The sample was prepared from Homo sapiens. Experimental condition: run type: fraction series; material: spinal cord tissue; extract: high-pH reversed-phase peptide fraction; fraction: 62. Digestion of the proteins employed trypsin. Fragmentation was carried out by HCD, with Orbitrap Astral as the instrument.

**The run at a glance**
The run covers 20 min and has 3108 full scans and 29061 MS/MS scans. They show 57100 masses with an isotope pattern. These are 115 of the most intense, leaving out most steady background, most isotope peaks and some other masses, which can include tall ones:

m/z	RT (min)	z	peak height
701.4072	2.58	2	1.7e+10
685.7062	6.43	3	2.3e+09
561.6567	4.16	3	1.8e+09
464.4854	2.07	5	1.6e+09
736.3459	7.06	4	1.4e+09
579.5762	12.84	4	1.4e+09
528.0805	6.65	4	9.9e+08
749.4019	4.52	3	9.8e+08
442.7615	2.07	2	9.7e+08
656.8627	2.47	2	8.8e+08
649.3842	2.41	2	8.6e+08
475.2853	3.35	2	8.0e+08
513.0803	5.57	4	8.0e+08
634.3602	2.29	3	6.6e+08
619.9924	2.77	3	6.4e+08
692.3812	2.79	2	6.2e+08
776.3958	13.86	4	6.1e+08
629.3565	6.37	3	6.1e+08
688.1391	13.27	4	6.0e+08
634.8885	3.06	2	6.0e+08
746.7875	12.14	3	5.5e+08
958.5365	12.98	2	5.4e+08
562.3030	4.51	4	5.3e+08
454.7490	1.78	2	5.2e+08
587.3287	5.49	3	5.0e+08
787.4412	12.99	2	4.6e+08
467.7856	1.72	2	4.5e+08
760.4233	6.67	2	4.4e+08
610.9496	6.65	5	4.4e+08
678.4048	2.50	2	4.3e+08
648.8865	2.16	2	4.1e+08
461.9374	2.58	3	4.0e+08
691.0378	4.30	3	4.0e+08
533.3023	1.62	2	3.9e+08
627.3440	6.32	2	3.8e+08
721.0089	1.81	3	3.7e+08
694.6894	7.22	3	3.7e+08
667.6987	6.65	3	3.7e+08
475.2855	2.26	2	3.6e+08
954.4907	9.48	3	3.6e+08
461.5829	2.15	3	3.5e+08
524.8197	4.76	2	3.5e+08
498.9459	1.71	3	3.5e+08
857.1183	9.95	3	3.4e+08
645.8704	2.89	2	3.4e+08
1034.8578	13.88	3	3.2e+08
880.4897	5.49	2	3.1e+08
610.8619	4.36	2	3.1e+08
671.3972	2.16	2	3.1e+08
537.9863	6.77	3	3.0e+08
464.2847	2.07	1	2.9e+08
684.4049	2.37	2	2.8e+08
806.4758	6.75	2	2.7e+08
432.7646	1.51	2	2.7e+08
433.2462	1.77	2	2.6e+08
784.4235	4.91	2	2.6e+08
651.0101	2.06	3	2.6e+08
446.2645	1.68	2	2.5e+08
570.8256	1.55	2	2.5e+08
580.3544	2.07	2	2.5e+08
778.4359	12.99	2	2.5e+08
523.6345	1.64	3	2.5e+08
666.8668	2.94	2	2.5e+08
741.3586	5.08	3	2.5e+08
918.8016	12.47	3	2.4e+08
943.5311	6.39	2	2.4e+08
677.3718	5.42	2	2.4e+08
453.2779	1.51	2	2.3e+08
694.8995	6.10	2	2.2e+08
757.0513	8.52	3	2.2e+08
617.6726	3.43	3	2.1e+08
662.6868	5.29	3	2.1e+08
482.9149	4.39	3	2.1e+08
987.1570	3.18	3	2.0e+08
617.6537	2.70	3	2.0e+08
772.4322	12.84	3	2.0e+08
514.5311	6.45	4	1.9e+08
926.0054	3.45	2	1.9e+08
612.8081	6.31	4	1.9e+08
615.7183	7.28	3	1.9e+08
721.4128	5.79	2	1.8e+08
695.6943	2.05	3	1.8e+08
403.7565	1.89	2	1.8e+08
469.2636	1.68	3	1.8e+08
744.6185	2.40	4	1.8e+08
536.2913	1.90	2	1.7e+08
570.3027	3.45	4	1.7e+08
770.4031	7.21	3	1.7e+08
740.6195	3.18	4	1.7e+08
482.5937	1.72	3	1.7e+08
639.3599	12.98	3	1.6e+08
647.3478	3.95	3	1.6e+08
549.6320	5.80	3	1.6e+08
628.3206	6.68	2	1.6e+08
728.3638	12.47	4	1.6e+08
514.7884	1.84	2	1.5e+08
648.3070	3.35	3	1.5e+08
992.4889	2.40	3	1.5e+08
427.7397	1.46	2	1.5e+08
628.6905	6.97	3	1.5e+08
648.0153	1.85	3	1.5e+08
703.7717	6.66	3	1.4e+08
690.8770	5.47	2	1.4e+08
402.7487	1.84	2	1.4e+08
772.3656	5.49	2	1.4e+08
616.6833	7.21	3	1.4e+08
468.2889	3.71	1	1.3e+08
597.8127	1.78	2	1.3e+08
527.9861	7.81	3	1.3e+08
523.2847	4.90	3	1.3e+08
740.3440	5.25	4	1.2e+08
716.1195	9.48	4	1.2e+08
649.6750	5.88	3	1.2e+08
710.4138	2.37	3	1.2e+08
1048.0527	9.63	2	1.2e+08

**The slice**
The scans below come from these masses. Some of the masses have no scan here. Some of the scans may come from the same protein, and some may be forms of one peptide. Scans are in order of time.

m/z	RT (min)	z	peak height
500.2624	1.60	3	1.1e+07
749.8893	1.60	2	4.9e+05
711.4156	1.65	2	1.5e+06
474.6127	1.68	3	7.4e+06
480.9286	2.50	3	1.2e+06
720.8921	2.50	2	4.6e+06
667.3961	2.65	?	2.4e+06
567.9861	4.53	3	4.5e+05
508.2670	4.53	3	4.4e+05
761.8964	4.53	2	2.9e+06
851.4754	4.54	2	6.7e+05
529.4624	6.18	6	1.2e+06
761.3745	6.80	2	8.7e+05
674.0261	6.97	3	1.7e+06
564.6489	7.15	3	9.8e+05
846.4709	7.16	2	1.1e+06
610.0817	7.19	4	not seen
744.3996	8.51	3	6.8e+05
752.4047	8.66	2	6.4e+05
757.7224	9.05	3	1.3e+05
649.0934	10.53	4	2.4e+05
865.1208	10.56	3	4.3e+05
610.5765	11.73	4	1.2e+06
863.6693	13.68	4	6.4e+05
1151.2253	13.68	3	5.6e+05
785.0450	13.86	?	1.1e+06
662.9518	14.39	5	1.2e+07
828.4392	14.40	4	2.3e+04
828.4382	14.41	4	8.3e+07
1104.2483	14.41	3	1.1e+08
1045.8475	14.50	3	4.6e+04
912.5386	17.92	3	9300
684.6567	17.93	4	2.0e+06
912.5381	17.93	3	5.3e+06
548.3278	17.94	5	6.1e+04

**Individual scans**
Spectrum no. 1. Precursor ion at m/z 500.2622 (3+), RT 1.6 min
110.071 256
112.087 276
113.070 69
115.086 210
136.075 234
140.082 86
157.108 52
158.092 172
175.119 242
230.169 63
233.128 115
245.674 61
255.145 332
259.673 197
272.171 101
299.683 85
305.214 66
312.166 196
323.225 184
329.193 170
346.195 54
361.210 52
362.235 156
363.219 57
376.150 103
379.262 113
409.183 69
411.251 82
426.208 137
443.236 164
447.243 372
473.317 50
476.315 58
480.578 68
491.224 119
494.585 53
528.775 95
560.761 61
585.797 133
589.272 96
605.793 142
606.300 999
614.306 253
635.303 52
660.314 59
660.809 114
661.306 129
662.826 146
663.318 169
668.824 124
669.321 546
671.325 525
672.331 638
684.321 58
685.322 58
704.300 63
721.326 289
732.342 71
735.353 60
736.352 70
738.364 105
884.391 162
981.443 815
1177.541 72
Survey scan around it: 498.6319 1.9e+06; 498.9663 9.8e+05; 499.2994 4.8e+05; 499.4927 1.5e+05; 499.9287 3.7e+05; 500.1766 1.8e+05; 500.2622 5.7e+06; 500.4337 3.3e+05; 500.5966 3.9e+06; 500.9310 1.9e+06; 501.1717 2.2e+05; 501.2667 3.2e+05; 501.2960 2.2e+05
Assignments: [(112.087, "imm R-NH3"), (136.075, "imm Y"), (157.108, "y1-H2O"), (158.092, "y1-NH3"), (175.119, "y1"), (255.145, "y2-NH3"), (259.673, "b2^2+"), (272.171, "y2"), (299.683, "b3-NH3^2+"), (305.214, "whole tag"), (312.166, "y3-NH3"), (329.193, "y3"), (362.235, "b1"), (376.150, "int PYD"), (426.208, "y4-NH3"), (443.236, "y4"), (447.243, "b5^2+"), (491.224, "y8^2+"), (494.585, "precursor-NH3^3+"), (528.775, "b6^2+"), (560.761, "y9-NH3^2+"), (585.797, "b7^2+"), (589.272, "y5-NH3"), (605.793, "b8-NH3^2+"), (606.300, "y5"), (614.306, "b8^2+"), (704.300, "y6-NH3"), (721.326, "y6"), (884.391, "y7"), (981.443, "y8")]
Peptide candidates:
- [TMTpro]-GRPYDYNGPR (confident, 99%)
From: Protein disulfide-isomerase A4 (PDIA4, P13667)

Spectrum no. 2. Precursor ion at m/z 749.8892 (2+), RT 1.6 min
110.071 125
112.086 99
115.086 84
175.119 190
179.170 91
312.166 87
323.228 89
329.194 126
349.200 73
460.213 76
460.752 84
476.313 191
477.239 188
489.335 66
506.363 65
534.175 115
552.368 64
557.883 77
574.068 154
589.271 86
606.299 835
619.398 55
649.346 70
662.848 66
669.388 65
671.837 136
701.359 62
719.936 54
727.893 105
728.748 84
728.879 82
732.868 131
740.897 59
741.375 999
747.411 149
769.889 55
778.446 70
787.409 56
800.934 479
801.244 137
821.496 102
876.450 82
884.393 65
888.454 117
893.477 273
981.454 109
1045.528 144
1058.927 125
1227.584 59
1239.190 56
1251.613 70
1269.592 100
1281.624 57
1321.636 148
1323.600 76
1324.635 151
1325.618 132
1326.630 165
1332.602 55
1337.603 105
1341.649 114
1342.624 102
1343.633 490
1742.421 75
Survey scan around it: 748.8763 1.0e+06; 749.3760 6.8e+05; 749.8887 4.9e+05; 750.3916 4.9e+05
Same neutral mass as scan 1, at another charge and at about the same time. Shared peaks include that scan's y1, y3, y5, y7 and y8.
Assignments: [(112.086, "imm R-NH3"), (175.119, "y1"), (312.166, "y3-NH3"), (329.194, "y3"), (589.271, "y5-NH3"), (606.299, "y5"), (740.897, "precursor-H2O^2+"), (741.375, "precursor-NH3^2+"), (778.446, "b4"), (876.450, "b5-NH3"), (884.393, "y7"), (893.477, "b5"), (981.454, "y8"), (1227.584, "b8"), (1324.635, "b9")]
Peptide candidates:
- [TMTpro]-GRPYDYNGPR (confident, 99%)
From: Protein disulfide-isomerase A4 (PDIA4, P13667)

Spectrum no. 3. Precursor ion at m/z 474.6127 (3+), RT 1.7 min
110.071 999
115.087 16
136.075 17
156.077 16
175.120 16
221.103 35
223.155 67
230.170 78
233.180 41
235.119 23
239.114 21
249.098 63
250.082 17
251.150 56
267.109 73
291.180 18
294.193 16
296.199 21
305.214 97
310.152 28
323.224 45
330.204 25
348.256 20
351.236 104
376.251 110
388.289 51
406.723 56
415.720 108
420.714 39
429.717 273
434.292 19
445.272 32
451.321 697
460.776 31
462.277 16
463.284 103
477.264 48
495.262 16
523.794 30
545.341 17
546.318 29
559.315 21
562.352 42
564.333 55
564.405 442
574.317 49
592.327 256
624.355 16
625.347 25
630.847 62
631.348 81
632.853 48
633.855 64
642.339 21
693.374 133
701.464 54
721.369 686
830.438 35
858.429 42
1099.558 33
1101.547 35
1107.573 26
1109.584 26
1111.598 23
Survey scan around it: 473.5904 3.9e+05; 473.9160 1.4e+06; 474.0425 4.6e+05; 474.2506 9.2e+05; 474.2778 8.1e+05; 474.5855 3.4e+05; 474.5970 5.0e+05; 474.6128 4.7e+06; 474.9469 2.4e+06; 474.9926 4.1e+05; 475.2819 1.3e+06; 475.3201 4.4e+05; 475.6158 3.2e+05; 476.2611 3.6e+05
Assignments: [(110.071, "imm H"), (223.155, "int HL-CO"), (239.114, "int EH-CO"), (249.098, "int EH-H2O"), (251.150, "int HL"), (267.109, "int EH"), (305.214, "whole tag"), (348.256, "a1"), (351.236, "y3^2+"), (376.251, "b1"), (420.714, "b5-H2O^2+"), (429.717, "b5^2+"), (434.292, "y1-NH3"), (445.272, "b2-H2O"), (451.321, "y1"), (463.284, "b2"), (523.794, "y6^2+"), (564.333, "a3"), (564.405, "y2"), (574.317, "b3-H2O"), (592.327, "b3"), (693.374, "a4"), (701.464, "y3"), (721.369, "b4"), (830.438, "a5"), (858.429, "b5")]
Peptide candidates:
- [TMTpro]-ASEEHLK[TMTpro] (confident, 99%)
From: Putative nucleoside diphosphate kinase (NME2P1, O60361) (or a close relative)

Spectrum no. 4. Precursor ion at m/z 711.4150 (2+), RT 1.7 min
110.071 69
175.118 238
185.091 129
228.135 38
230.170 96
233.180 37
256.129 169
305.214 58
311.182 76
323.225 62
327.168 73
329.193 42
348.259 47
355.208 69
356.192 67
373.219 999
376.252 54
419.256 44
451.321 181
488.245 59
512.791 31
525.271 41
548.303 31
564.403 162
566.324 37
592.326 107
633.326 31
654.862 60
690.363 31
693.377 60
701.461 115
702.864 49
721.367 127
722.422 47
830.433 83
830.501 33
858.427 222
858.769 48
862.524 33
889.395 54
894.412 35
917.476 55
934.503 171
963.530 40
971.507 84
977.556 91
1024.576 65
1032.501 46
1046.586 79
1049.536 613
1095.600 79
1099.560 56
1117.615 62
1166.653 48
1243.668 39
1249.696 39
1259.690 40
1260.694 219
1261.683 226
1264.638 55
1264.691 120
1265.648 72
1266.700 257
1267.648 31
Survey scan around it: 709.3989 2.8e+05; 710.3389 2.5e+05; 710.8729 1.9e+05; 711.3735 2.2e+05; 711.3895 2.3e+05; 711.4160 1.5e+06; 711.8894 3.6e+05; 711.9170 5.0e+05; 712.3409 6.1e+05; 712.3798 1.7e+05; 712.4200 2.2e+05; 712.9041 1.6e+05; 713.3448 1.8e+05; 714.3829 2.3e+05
Same neutral mass as scan 3, at another charge and at about the same time. Shared peaks include scan 3's b1, b3, b4, b5, y1, y2 and y3.
Assignments: [(110.071, "imm H"), (305.214, "whole tag"), (348.259, "a1"), (376.252, "b1"), (451.321, "y1"), (564.403, "y2"), (592.326, "b3"), (693.377, "a4"), (701.461, "y3"), (721.367, "b4"), (830.433, "a5"), (830.501, "y4"), (858.427, "b5"), (971.507, "b6"), (1046.586, "y6")]
Peptide candidates:
- [TMTpro]-ASEEHLK[TMTpro] (confident, 99%)
From: Putative nucleoside diphosphate kinase (NME2P1, O60361) (or a close relative)
Looks chimeric with: [TMTpro]-NFRPDDPTR, charge 2, m/z 711.38; its peaks: y1 175.118, y3 373.219, y4 488.245, b2 566.324, b3 722.422, b5 934.503, b6 1049.536

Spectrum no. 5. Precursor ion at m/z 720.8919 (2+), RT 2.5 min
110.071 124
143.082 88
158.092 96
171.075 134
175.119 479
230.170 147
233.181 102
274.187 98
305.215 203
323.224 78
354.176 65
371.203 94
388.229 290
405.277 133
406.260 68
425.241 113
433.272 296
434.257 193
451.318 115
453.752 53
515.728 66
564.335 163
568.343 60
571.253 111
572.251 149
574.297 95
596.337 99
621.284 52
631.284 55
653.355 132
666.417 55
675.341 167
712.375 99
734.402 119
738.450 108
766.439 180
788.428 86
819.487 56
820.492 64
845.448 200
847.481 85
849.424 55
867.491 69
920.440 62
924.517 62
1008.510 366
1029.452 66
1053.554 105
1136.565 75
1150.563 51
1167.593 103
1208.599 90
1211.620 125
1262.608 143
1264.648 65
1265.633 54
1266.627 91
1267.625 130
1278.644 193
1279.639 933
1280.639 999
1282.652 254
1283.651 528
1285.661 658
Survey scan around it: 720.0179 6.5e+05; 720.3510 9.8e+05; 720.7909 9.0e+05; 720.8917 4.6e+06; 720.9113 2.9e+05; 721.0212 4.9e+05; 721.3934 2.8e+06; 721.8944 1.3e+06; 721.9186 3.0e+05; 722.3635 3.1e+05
Assignments: [(158.092, "y1-NH3"), (175.119, "y1"), (274.187, "y2"), (305.215, "whole tag"), (371.203, "y3-NH3"), (388.229, "y3"), (405.277, "a1"), (433.272, "b1"), (568.343, "a2"), (574.297, "y5"), (596.337, "b2"), (653.355, "b3"), (675.341, "y6"), (712.375, "precursor-NH3^2+"), (738.450, "a4"), (766.439, "b4"), (788.428, "y7"), (845.448, "y8"), (867.491, "b5"), (924.517, "b6"), (1008.510, "y9"), (1053.554, "b7"), (1150.563, "b8-NH3"), (1167.593, "b8")]
Peptide candidates:
- [TMTpro]-QYGITGENVR (confident, 99%)
From: CDK5 regulatory subunit-associated protein 3 (CDK5RAP3, Q96JB5)

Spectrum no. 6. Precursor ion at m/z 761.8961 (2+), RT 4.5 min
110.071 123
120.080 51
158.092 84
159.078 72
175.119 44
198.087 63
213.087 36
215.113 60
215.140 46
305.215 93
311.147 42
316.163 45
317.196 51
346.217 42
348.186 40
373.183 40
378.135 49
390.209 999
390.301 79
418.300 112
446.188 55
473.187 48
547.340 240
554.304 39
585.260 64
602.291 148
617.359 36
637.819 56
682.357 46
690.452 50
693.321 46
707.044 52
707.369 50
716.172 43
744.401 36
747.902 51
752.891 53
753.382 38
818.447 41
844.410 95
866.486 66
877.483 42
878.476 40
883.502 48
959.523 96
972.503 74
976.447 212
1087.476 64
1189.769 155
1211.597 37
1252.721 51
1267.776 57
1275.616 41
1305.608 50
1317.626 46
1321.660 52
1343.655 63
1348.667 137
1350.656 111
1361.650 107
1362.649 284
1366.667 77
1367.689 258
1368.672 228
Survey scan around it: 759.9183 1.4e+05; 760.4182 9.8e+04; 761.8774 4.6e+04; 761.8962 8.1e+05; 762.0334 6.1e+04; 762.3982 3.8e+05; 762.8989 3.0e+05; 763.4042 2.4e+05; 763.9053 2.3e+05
Assignments: [(158.092, "y1-NH3"), (159.078, "int GT"), (175.119, "y1"), (213.087, "int PD"), (215.113, "y2-NH3"), (215.140, "int TL"), (305.215, "whole tag"), (316.163, "y3-NH3"), (373.183, "y4-NH3"), (390.209, "y4"), (390.301, "a1"), (418.300, "b1"), (547.340, "b2"), (585.260, "y6-NH3"), (602.291, "y6"), (707.369, "b3"), (752.891, "precursor-H2O^2+"), (753.382, "precursor-NH3^2+"), (976.447, "y9"), (1087.476, "y10-H2O"), (1348.667, "b10")]
Peptide candidates:
- [TMTpro]-LEC[Carbamidomethyl]TLPDGTGR (confident, 99%)
From: Nidogen-2 (NID2, Q14112)

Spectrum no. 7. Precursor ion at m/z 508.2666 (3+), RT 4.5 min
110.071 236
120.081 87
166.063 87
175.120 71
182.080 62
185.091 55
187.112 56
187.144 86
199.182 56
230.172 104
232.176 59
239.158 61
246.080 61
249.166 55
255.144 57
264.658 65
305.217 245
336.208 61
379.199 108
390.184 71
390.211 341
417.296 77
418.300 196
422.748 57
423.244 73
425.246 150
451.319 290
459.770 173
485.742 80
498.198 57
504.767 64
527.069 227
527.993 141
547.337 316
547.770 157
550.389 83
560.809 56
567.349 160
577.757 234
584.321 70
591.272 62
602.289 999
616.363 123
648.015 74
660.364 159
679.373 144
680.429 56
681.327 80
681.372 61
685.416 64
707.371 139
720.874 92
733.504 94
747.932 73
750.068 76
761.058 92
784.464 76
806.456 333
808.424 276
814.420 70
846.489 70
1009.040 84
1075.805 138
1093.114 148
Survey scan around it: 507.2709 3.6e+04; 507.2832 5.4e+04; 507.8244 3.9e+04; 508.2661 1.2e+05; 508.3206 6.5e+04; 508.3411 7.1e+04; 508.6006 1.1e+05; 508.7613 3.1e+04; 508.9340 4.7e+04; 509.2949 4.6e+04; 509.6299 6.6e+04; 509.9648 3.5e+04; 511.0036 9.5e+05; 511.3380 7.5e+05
The same neutral mass as scan 6, in a different charge state and at about the same time. Recurring here: scan 6's b1, b2, b3, y1, y4 and y6.
Assignments: [(175.120, "y1"), (305.217, "whole tag"), (390.211, "y4"), (418.300, "b1"), (547.337, "b2"), (602.289, "y6"), (679.373, "a3"), (707.371, "b3"), (808.424, "b4")]
Peptide candidates:
- [TMTpro]-LEC[Carbamidomethyl]TLPDGTGR (confident, 99%)
From: Nidogen-2 (NID2, Q14112)

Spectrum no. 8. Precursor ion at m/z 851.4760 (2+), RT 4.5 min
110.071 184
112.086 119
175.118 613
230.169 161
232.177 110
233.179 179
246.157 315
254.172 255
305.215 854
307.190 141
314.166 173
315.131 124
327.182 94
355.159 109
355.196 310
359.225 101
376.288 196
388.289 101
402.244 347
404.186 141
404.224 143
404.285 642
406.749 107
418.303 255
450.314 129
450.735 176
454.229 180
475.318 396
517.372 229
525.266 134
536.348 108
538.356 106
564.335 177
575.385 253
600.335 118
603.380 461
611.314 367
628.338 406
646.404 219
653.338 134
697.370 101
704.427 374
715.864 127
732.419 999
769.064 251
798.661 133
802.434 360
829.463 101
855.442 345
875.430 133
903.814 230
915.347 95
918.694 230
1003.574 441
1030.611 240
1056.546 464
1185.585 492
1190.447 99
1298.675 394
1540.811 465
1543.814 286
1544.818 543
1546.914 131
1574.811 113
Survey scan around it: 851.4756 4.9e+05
Assignments: [(112.086, "imm R-NH3"), (175.118, "y1"), (246.157, "y2"), (305.215, "whole tag"), (355.159, "int APEG"), (376.288, "a1"), (402.244, "y4"), (404.285, "b1"), (454.229, "int PEGVA"), (517.372, "b2"), (611.314, "y6-NH3"), (628.338, "y6"), (646.404, "b3"), (1003.574, "b7"), (1056.546, "y11"), (1185.585, "y12"), (1298.675, "y13")]
Peptide candidates:
- [TMTpro]-VLEAGTQAPEGVAR (confident, 99%)
From: CDK5 regulatory subunit-associated protein 3 (CDK5RAP3, Q96JB5)

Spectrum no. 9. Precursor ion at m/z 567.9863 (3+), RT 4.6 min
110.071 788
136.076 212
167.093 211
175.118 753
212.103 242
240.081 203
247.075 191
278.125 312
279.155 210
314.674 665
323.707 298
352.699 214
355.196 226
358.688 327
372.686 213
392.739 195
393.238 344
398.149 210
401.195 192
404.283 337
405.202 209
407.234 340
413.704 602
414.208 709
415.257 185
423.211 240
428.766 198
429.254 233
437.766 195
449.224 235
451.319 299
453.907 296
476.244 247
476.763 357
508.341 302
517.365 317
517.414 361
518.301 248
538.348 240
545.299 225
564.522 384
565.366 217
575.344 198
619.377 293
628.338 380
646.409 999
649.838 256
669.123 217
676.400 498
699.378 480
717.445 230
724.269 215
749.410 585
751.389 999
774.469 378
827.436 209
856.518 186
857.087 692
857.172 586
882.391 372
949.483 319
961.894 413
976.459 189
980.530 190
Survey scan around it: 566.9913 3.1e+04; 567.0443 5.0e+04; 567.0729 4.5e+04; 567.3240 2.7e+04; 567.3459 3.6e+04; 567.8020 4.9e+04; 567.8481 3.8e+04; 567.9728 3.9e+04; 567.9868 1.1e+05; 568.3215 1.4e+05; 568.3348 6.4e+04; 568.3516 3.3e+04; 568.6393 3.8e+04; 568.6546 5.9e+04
The same neutral mass as scan 8, at another charge and at about the same time. The peaks in common include that scan's b1, b2, b3, y1 and y6.
Assignments: [(175.118, "y1"), (314.674, "y6^2+"), (404.283, "b1"), (517.365, "b2"), (628.338, "y6"), (646.409, "b3"), (649.838, "y13^2+"), (699.378, "y7"), (717.445, "b4"), (774.469, "b5"), (827.436, "y8")]
Peptide candidates:
- [TMTpro]-VLEAGTQAPEGVAR (confident, 99%)
From: CDK5 regulatory subunit-associated protein 3 (CDK5RAP3, Q96JB5)

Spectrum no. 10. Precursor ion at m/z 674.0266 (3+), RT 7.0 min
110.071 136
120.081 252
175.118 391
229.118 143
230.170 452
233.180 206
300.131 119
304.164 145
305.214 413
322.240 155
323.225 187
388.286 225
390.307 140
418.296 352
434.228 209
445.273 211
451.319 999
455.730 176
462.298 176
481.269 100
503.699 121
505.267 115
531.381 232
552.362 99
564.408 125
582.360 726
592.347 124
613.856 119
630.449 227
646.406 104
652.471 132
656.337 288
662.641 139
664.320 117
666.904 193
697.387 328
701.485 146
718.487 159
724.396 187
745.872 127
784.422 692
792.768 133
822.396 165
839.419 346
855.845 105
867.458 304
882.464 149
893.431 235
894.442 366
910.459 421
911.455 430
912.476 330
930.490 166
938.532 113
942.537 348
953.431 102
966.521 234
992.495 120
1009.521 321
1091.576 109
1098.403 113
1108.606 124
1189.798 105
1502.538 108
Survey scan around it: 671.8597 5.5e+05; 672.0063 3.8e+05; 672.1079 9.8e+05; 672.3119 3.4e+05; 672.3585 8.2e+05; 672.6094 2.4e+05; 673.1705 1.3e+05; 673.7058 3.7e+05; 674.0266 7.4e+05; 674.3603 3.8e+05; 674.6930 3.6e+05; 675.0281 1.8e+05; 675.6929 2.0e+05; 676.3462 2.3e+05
Assignments: [(120.081, "imm F"), (305.214, "whole tag"), (451.319, "y1"), (455.730, "b5^2+"), (462.298, "b1"), (505.267, "b6^2+"), (582.360, "y2"), (592.347, "b2-NH3"), (697.387, "y3"), (724.396, "b3"), (784.422, "y4"), (822.396, "b4-NH3"), (839.419, "b4"), (882.464, "a5"), (893.431, "b5-NH3"), (910.459, "b5"), (911.455, "b5 M+1"), (912.476, "y5"), (992.495, "b6-NH3"), (1009.521, "b6"), (1091.576, "b7-NH3"), (1108.606, "b7")]
Peptide candidates:
- [TMTpro]-R[Deamidated]FDDAVVQSDMK[TMTpro] (probable, 90%)
From: Heat shock cognate 71 kDa protein (HSPA8, P11142)

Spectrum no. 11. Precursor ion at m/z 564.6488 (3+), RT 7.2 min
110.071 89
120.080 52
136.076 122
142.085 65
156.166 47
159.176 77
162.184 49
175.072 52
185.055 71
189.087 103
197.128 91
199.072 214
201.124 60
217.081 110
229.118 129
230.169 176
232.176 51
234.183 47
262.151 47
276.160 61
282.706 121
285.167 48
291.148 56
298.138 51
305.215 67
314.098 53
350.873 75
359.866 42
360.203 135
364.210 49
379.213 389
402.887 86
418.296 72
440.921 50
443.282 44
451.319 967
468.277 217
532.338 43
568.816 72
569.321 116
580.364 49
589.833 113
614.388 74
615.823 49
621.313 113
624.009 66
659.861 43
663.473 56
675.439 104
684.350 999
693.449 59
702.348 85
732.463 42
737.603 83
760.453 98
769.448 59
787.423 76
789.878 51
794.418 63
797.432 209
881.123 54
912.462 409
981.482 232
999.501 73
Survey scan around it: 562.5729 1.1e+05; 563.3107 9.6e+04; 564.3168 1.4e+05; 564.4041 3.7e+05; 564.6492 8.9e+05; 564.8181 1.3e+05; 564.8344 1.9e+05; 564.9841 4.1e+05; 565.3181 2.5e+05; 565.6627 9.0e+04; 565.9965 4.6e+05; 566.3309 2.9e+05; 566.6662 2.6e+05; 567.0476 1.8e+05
Assignments: [(136.076, "imm Y"), (189.087, "int TD-CO"), (199.072, "int TD-H2O"), (201.124, "int DL-CO"), (217.081, "int TD"), (229.118, "int DL"), (282.706, "y2^2+"), (305.215, "whole tag"), (451.319, "y1"), (468.277, "b1"), (569.321, "b2"), (675.439, "y3-H2O"), (684.350, "b3"), (693.449, "y3"), (797.432, "b4"), (912.462, "b5"), (981.482, "b6-H2O"), (999.501, "b6")]
Peptide candidates:
- [TMTpro]-YTDLDSELK[TMTpro] (confident, 99%)
From: E3 ubiquitin-protein ligase RNF213 (RNF213, Q63HN8)

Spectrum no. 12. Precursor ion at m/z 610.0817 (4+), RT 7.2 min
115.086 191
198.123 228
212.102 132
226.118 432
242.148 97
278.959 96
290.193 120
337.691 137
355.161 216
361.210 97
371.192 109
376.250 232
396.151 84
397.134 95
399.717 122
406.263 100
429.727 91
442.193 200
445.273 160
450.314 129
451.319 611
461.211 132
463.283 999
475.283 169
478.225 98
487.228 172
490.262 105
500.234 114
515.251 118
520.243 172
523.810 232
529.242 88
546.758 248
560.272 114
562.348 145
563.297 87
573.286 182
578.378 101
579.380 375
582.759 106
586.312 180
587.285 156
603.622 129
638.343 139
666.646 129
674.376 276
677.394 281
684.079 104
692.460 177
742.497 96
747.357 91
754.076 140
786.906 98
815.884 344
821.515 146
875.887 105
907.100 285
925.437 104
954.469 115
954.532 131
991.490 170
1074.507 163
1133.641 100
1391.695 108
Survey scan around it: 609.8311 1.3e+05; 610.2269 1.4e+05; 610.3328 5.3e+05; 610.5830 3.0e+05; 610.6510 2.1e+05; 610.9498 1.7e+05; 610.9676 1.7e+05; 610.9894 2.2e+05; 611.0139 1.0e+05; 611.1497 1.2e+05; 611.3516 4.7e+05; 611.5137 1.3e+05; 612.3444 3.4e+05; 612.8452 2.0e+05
Assignments: [(290.193, "y2^2+"), (355.161, "int PQE"), (371.192, "int QEL"), (376.250, "b1"), (442.193, "int SPQE"), (445.273, "b2-H2O"), (451.319, "y1"), (463.283, "b2"), (475.283, "y5^2+"), (523.810, "y6^2+"), (562.348, "y2-NH3"), (579.380, "y2"), (674.376, "b4"), (692.460, "y3"), (1074.507, "b8-H2O"), (1133.641, "y7"), (1391.695, "b11")]
Peptide candidates:
- [TMTpro]-ASPNSDDTVLSPQELQK[TMTpro] (confident, 99%)
From: Armadillo repeat-containing X-linked protein 3 (ARMCX3, Q9UH62)

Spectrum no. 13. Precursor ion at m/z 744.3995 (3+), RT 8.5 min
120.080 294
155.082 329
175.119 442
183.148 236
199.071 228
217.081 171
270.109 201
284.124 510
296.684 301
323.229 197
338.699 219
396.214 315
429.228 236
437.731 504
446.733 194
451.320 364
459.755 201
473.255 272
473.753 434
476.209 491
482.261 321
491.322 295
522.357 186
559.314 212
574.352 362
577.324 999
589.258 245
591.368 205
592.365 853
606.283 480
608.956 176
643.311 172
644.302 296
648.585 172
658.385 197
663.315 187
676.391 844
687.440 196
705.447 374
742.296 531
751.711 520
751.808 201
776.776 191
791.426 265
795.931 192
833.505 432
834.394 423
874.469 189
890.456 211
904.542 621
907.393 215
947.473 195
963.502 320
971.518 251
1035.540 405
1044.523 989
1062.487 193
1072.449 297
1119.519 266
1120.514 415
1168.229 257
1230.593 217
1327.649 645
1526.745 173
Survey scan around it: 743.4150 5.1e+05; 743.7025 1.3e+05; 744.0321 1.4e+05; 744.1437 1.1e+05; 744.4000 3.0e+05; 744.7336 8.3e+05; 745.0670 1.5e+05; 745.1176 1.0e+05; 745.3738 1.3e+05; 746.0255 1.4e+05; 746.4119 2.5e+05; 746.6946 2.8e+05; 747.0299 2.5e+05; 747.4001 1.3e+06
Assignments: [(175.119, "y1"), (284.124, "int PGE"), (574.352, "b3-H2O"), (589.258, "y5-NH3"), (592.365, "b3"), (606.283, "y5"), (687.440, "b4-H2O"), (705.447, "b4"), (833.505, "b5"), (834.394, "y7"), (904.542, "b6"), (947.473, "y8"), (1044.523, "y9"), (1230.593, "y11"), (1327.649, "y12"), (1526.745, "y14")]
Peptide candidates:
- [TMTpro]-SVTIQAPGEPLLDNESTR (confident, 99%)
From: Vang-like protein 2 (VANGL2, Q9ULK5)

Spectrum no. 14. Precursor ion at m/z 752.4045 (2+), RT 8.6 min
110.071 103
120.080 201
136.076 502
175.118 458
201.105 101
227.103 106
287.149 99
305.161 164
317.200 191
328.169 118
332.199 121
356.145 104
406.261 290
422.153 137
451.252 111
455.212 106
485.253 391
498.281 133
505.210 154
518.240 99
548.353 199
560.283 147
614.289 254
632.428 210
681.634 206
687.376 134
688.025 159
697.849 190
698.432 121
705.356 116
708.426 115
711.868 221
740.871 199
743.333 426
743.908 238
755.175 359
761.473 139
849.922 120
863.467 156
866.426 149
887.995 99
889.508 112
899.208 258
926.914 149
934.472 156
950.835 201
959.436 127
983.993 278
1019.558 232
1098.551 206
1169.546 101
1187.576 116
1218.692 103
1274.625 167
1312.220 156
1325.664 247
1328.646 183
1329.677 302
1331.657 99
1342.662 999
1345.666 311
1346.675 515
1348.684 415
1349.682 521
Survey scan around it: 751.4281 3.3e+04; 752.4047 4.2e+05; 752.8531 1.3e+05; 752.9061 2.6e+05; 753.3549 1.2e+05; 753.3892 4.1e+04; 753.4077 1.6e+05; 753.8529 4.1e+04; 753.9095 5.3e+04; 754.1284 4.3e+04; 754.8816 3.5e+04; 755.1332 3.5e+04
Assignments: [(120.080, "imm F"), (136.076, "imm Y"), (175.118, "y1"), (305.161, "y2-NH3"), (406.261, "b1"), (422.153, "int EEY"), (485.253, "y3"), (614.289, "y4"), (632.428, "b3"), (743.333, "y5"), (761.473, "b4"), (1019.558, "b6"), (1098.551, "y8"), (1329.677, "b8")]
Peptide candidates:
- [TMTpro]-TLLEEEYFR (confident, 99%)
From: DNA mismatch repair protein Msh6 (MSH6, P52701)

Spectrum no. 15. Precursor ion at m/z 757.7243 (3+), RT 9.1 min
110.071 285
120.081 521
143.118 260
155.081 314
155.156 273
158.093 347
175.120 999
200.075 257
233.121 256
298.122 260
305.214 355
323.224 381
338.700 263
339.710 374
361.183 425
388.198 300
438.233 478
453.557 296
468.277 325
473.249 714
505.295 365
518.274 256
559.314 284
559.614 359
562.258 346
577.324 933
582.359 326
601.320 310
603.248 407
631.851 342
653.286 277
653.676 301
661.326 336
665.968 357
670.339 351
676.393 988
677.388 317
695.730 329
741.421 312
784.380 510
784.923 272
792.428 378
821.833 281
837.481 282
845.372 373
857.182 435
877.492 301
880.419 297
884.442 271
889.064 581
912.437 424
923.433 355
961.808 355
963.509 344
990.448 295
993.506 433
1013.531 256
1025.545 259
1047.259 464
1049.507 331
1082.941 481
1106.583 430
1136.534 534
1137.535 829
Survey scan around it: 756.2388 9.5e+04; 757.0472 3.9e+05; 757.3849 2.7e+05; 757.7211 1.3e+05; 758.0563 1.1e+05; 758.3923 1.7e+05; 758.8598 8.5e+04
Assignments: [(158.093, "y1-NH3"), (175.120, "y1"), (305.214, "whole tag"), (361.183, "y3"), (468.277, "b1"), (631.851, "y11^2+"), (653.286, "y5"), (670.339, "b3"), (784.380, "b4"), (880.419, "y7"), (884.442, "a5"), (912.437, "b5"), (993.506, "y8"), (1106.583, "y9")]
Peptide candidates:
- [TMTpro]-YSDNQPGVLIQVYEGER (confident, 99%)
From: Heat shock cognate 71 kDa protein (HSPA8, P11142) (or a close relative)

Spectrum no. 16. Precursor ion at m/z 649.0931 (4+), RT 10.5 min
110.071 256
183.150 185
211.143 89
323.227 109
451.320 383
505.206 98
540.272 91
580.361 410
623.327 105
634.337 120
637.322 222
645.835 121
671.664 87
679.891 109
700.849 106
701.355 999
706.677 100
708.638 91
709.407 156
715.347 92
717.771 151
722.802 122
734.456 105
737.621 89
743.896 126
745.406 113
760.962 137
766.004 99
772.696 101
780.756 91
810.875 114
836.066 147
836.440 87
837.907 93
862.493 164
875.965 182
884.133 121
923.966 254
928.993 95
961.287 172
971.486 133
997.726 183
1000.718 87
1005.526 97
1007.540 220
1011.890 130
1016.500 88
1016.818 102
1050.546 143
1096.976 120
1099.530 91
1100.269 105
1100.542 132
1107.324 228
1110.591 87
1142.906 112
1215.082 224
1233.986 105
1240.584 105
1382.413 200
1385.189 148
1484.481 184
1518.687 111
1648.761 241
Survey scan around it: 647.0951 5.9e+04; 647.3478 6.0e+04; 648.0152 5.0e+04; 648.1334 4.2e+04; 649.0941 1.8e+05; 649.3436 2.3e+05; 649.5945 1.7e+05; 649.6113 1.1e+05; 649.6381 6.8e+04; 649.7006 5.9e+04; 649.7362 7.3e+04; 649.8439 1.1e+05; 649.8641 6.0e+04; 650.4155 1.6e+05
Assignments: [(110.071, "imm H"), (451.320, "y1"), (580.361, "y2"), (637.322, "b8^2+"), (701.355, "b9^2+"), (709.407, "y3"), (745.406, "b4-H2O"), (837.907, "b11^2+"), (971.486, "y13-H2O^2+"), (1007.540, "b6")]
Peptide candidates:
- [TMTpro]-ELSEIMHEQIC[Carbamidomethyl]PLEEK[TMTpro] (probable, 90%)
From: Isoform 4 of Dedicator of cytokinesis protein 9 (DOCK9, Q9BZ29-4)

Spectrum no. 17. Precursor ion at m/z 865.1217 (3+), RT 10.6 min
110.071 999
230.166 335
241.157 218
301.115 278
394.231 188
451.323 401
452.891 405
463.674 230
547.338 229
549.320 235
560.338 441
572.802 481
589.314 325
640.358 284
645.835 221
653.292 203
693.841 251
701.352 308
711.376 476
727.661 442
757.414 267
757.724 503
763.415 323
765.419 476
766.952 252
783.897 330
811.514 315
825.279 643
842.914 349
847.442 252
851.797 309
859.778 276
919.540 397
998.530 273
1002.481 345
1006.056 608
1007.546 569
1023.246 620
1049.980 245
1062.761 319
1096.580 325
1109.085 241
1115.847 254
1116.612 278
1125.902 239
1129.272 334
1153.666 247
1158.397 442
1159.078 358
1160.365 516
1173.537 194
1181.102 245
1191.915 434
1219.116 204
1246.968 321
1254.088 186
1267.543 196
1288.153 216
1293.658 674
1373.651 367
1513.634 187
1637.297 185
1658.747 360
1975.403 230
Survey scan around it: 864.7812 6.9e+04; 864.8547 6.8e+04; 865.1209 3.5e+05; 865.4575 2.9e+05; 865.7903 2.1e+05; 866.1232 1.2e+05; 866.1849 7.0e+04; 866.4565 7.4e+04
Same neutral mass as scan 16, in a different charge state and at about the same time. The peaks in common include that scan's b6, b9^2+ and y1.
Assignments: [(110.071, "imm H"), (451.323, "y1"), (547.338, "b2"), (572.802, "b7^2+"), (701.352, "b9^2+"), (763.415, "b4"), (919.540, "y5"), (1007.546, "b6")]
Peptide candidates:
- [TMTpro]-ELSEIMHEQIC[Carbamidomethyl]PLEEK[TMTpro] (probable, 90%)
From: Isoform 4 of Dedicator of cytokinesis protein 9 (DOCK9, Q9BZ29-4)

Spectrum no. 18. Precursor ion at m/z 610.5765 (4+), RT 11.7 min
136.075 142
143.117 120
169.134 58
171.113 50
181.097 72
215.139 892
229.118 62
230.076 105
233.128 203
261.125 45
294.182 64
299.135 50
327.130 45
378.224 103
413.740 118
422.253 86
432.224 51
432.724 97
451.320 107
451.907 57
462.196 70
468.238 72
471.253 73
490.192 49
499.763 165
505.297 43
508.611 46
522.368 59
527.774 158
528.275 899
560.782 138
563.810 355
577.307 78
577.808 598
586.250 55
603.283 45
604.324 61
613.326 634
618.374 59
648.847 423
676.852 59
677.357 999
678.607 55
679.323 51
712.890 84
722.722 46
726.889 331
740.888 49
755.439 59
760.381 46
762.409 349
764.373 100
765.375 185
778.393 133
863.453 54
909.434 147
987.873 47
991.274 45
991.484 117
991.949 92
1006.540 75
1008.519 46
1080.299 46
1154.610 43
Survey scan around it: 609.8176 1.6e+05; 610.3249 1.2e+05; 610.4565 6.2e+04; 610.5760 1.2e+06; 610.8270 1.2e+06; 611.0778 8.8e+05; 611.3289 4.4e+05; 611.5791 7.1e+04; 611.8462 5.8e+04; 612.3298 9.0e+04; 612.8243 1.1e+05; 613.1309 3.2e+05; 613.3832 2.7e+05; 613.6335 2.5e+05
Assignments: [(136.075, "imm Y"), (143.117, "int VA-CO"), (171.113, "int VA"), (215.139, "y2"), (229.118, "int LD"), (230.076, "int DN"), (233.128, "int PY-CO"), (261.125, "int PY"), (327.130, "int DNP"), (378.224, "b4^2+"), (413.740, "b5^2+"), (471.253, "b6^2+"), (490.192, "int DNPY"), (499.763, "b7^2+"), (528.275, "b8^2+"), (577.808, "b9^2+"), (604.324, "b10-H2O^2+"), (613.326, "b10^2+"), (618.374, "b3"), (648.847, "b11^2+"), (677.357, "b12^2+"), (726.889, "b13^2+"), (755.439, "b4"), (762.409, "b14^2+"), (1154.610, "b9")]
Peptide candidates:
- [TMTpro]-AIEHADGGVAAGVAVLDNPYPV (confident, 99%)
From: Glutathione synthetase (GSS, P48637)
Looks chimeric with: [TMTpro]-DGDSVMVLPTIPEEEAK[TMTpro], charge 4, m/z 610.33; its peaks: y1 451.320, b4 679.323, b5 778.393, b6 909.434, y6 1006.540

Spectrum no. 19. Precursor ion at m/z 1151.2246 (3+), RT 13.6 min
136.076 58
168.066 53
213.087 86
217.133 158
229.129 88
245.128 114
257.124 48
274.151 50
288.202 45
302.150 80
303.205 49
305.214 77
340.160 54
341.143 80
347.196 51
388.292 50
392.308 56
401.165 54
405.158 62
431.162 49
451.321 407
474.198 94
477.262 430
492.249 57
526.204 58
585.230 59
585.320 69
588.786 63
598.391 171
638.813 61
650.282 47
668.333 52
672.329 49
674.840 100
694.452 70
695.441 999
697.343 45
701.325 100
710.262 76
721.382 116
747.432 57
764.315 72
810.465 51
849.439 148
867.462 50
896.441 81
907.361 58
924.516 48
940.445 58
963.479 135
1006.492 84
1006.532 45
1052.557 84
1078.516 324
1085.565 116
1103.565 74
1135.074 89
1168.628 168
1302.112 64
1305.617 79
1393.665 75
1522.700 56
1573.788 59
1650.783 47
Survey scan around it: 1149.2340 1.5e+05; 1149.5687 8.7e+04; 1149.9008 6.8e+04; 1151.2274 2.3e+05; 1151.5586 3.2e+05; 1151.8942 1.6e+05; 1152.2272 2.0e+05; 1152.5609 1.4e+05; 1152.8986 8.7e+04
Assignments: [(213.087, "int DP"), (217.133, "int PF-CO"), (229.129, "int QQ-CO"), (245.128, "int PF"), (257.124, "int QQ"), (302.150, "int PFG"), (305.214, "whole tag"), (401.165, "int STDP"), (405.158, "int TSTD"), (451.321, "y1"), (474.198, "int NDPF"), (477.262, "b2"), (598.391, "y2"), (695.441, "y3"), (701.325, "int PFAEQQ"), (721.382, "b4"), (810.465, "y4"), (849.439, "b5"), (924.516, "y6"), (963.479, "b6"), (1078.516, "b7"), (1168.628, "y8"), (1302.112, "y21^2+"), (1305.617, "b9-NH3"), (1393.665, "b10"), (1522.700, "b11"), (1650.783, "b12")]
Peptide candidates:
- [TMTpro]-GDPFQNDPFAEQQTTSTDPFGGDPFK[TMTpro] (confident, 99%)
From: Epidermal growth factor receptor substrate 15-like 1 (EPS15L1, Q9UBC2)

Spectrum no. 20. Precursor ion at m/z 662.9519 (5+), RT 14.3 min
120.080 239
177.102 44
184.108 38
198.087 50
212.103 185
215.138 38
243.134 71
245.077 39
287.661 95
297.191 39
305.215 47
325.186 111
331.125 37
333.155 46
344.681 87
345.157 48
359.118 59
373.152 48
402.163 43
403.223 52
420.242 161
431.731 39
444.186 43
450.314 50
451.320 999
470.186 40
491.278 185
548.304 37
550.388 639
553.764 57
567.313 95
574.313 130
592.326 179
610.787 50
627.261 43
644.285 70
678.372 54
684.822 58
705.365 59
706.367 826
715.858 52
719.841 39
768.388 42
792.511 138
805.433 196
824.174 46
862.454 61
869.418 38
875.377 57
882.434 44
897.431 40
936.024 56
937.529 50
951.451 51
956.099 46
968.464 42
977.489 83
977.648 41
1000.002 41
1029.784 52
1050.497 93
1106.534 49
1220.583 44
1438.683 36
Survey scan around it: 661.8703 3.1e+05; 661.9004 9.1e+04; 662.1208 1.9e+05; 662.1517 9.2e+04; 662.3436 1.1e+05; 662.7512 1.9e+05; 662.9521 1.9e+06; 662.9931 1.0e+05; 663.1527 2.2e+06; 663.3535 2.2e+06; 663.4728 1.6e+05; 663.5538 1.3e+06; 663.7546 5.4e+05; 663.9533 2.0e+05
Assignments: [(120.080, "imm F"), (184.108, "int PN-CO"), (212.103, "int PN"), (215.138, "int LE-CO"), (243.134, "int LE"), (245.077, "int DE"), (305.215, "whole tag"), (325.186, "int PNI"), (331.125, "int ENS"), (333.155, "int GGFA"), (359.118, "int GDEG"), (402.163, "int NSEA"), (420.242, "b1"), (451.320, "y1"), (491.278, "b2"), (550.388, "y2"), (567.313, "int PNILE"), (574.313, "b3-H2O"), (592.326, "b3"), (678.372, "a4"), (706.367, "b4"), (792.511, "y4"), (805.433, "b5"), (862.454, "b6"), (977.489, "b7"), (1106.534, "b8"), (1220.583, "b10"), (1438.683, "b12")]
Peptide candidates:
- [TMTpro]-DATNVGDEGGFAPNILENSEALELVK[TMTpro] (confident, 99%)
From: Gamma-enolase (ENO2, P09104)

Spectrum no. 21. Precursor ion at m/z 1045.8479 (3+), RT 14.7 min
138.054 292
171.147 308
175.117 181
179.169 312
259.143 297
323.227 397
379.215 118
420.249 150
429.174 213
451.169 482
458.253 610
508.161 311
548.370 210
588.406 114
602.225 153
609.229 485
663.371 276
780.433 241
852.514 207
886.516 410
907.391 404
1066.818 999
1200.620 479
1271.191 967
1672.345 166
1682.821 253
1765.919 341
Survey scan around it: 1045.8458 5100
Assignments: none
Peptide candidates: no peptide assigned

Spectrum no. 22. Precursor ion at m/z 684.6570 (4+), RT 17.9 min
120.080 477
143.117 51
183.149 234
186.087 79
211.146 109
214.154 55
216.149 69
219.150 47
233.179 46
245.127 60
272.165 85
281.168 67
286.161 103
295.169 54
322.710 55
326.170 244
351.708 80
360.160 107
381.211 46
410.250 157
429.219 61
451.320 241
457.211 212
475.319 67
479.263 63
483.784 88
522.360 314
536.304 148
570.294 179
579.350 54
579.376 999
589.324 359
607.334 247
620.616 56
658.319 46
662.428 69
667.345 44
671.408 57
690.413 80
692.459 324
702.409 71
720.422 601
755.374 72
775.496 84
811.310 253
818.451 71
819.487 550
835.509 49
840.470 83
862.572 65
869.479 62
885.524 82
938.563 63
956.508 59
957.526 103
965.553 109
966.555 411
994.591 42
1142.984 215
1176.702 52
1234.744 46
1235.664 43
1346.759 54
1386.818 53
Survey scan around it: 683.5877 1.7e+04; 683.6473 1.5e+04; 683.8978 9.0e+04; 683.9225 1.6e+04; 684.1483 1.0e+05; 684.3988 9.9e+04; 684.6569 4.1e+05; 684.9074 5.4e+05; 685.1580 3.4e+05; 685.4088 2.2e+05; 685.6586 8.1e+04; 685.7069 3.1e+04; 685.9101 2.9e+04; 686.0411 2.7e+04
Assignments: [(120.080, "imm F"), (186.087, "int QG"), (245.127, "int FP"), (326.170, "int PID"), (360.160, "int IDM"), (451.320, "y1"), (457.211, "int PIDM"), (522.360, "y2"), (536.304, "int PLPID"), (570.294, "int PIDML"), (579.350, "a3"), (579.376, "y3"), (589.324, "b3-H2O"), (607.334, "b3"), (667.345, "int PLPIDM"), (692.459, "y4"), (702.409, "b4-H2O"), (720.422, "b4"), (819.487, "b5"), (862.572, "y6"), (885.524, "y14^2+"), (938.563, "a6"), (966.555, "b6"), (1176.702, "b8"), (1234.744, "y9"), (1386.818, "b10")]
Peptide candidates:
- [TMTpro]-NSTIVFPLPIDMLQGIIGAK[TMTpro] (confident, 99%)
From: Stomatin (STOM, P27105)

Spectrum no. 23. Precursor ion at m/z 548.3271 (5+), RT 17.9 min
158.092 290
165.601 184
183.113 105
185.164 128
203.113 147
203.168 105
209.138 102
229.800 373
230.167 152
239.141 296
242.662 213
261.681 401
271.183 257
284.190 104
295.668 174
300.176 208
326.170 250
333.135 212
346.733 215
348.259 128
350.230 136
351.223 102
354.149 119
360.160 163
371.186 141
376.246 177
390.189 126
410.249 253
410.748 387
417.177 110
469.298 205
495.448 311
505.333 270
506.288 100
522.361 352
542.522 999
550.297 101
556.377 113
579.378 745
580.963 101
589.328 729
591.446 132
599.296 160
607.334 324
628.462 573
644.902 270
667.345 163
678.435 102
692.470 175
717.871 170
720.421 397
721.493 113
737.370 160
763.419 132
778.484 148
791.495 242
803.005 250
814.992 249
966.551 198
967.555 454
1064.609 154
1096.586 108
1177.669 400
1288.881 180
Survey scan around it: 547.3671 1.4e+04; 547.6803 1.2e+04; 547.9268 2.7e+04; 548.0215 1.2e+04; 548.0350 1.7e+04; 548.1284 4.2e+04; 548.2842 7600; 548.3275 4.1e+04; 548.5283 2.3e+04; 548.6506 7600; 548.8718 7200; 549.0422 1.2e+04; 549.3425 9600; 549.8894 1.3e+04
Assignments: [(261.681, "y2^2+"), (326.170, "int PID"), (346.733, "y4^2+"), (360.160, "int IDM"), (505.333, "y2-NH3"), (506.288, "b2"), (522.361, "y2"), (579.378, "y3"), (589.328, "b3-H2O"), (607.334, "b3"), (667.345, "int PLPIDM"), (692.470, "y4"), (720.421, "b4"), (966.551, "b6"), (967.555, "b6 M+1")]
Peptide candidates:
- [TMTpro]-NSTIVFPLPIDMLQGIIGAK[TMTpro] isolated at M+2 (probable, 85%)
From: Stomatin (STOM, P27105)

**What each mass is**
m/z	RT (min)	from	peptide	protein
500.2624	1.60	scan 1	[TMTpro]-GRPYDYNGPR	PDIA4
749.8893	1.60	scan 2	[TMTpro]-GRPYDYNGPR	PDIA4
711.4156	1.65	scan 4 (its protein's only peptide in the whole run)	[TMTpro]-ASEEHLK[TMTpro]	NME2P1 (or a close relative) (rests on one peptide)
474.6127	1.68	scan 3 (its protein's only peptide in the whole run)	[TMTpro]-ASEEHLK[TMTpro]	NME2P1 (or a close relative) (rests on one peptide)
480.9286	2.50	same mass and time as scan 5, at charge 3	[TMTpro]-QYGITGENVR	CDK5RAP3
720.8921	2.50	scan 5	[TMTpro]-QYGITGENVR	CDK5RAP3
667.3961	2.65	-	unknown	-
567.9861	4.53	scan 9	[TMTpro]-VLEAGTQAPEGVAR	CDK5RAP3
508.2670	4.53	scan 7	[TMTpro]-LEC[Carbamidomethyl]TLPDGTGR	NID2
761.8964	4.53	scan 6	[TMTpro]-LEC[Carbamidomethyl]TLPDGTGR	NID2
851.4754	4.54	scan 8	[TMTpro]-VLEAGTQAPEGVAR	CDK5RAP3
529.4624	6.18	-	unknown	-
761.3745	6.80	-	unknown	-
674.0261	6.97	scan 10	[TMTpro]-R[Deamidated]FDDAVVQSDMK[TMTpro]	HSPA8
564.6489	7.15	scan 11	[TMTpro]-YTDLDSELK[TMTpro]	RNF213
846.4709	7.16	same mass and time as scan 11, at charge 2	[TMTpro]-YTDLDSELK[TMTpro]	RNF213
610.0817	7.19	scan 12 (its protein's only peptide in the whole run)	[TMTpro]-ASPNSDDTVLSPQELQK[TMTpro]	ARMCX3 (rests on one peptide)
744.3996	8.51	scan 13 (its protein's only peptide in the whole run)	[TMTpro]-SVTIQAPGEPLLDNESTR	VANGL2 (rests on one peptide)
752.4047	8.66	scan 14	[TMTpro]-TLLEEEYFR	MSH6
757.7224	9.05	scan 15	[TMTpro]-YSDNQPGVLIQVYEGER	HSPA8 (or a close relative)
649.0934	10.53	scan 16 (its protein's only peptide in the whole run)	[TMTpro]-ELSEIMHEQIC[Carbamidomethyl]PLEEK[TMTpro]	DOCK9 (rests on one peptide)
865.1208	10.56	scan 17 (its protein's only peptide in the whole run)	[TMTpro]-ELSEIMHEQIC[Carbamidomethyl]PLEEK[TMTpro]	DOCK9 (rests on one peptide)
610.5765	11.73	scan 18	[TMTpro]-AIEHADGGVAAGVAVLDNPYPV	GSS
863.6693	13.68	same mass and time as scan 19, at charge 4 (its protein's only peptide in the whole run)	[TMTpro]-GDPFQNDPFAEQQTTSTDPFGGDPFK[TMTpro]	EPS15L1 (rests on one peptide)
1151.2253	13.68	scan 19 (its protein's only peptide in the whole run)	[TMTpro]-GDPFQNDPFAEQQTTSTDPFGGDPFK[TMTpro]	EPS15L1 (rests on one peptide)
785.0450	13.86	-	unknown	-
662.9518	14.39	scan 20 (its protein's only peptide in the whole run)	[TMTpro]-DATNVGDEGGFAPNILENSEALELVK[TMTpro]	ENO2 (rests on one peptide)
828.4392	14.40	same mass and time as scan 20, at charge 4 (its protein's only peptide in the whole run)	[TMTpro]-DATNVGDEGGFAPNILENSEALELVK[TMTpro]	ENO2 (rests on one peptide)
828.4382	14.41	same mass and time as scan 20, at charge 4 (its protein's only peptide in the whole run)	[TMTpro]-DATNVGDEGGFAPNILENSEALELVK[TMTpro]	ENO2 (rests on one peptide)
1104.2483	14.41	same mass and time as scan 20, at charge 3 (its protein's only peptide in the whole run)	[TMTpro]-DATNVGDEGGFAPNILENSEALELVK[TMTpro]	ENO2 (rests on one peptide)
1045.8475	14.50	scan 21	unknown	-
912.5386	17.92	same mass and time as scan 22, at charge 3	[TMTpro]-NSTIVFPLPIDMLQGIIGAK[TMTpro]	STOM
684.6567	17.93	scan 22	[TMTpro]-NSTIVFPLPIDMLQGIIGAK[TMTpro]	STOM
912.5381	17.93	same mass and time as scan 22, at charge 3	[TMTpro]-NSTIVFPLPIDMLQGIIGAK[TMTpro]	STOM
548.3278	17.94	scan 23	[TMTpro]-NSTIVFPLPIDMLQGIIGAK[TMTpro] isolated at M+2	STOM

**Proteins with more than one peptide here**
- Scans 5, 8 and 9: 2 peptides of CDK5 regulatory subunit-associated protein 3 (CDK5RAP3, Q96JB5). These scans cover residues 167-176 and 323-336 of its 506 residues.
- Scans 10 and 15: 2 peptides of Heat shock cognate 71 kDa protein (HSPA8, P11142). These scans cover residues 77-88 and 431-447 of its 646 residues. 1 of the peptides could also come from a close relative.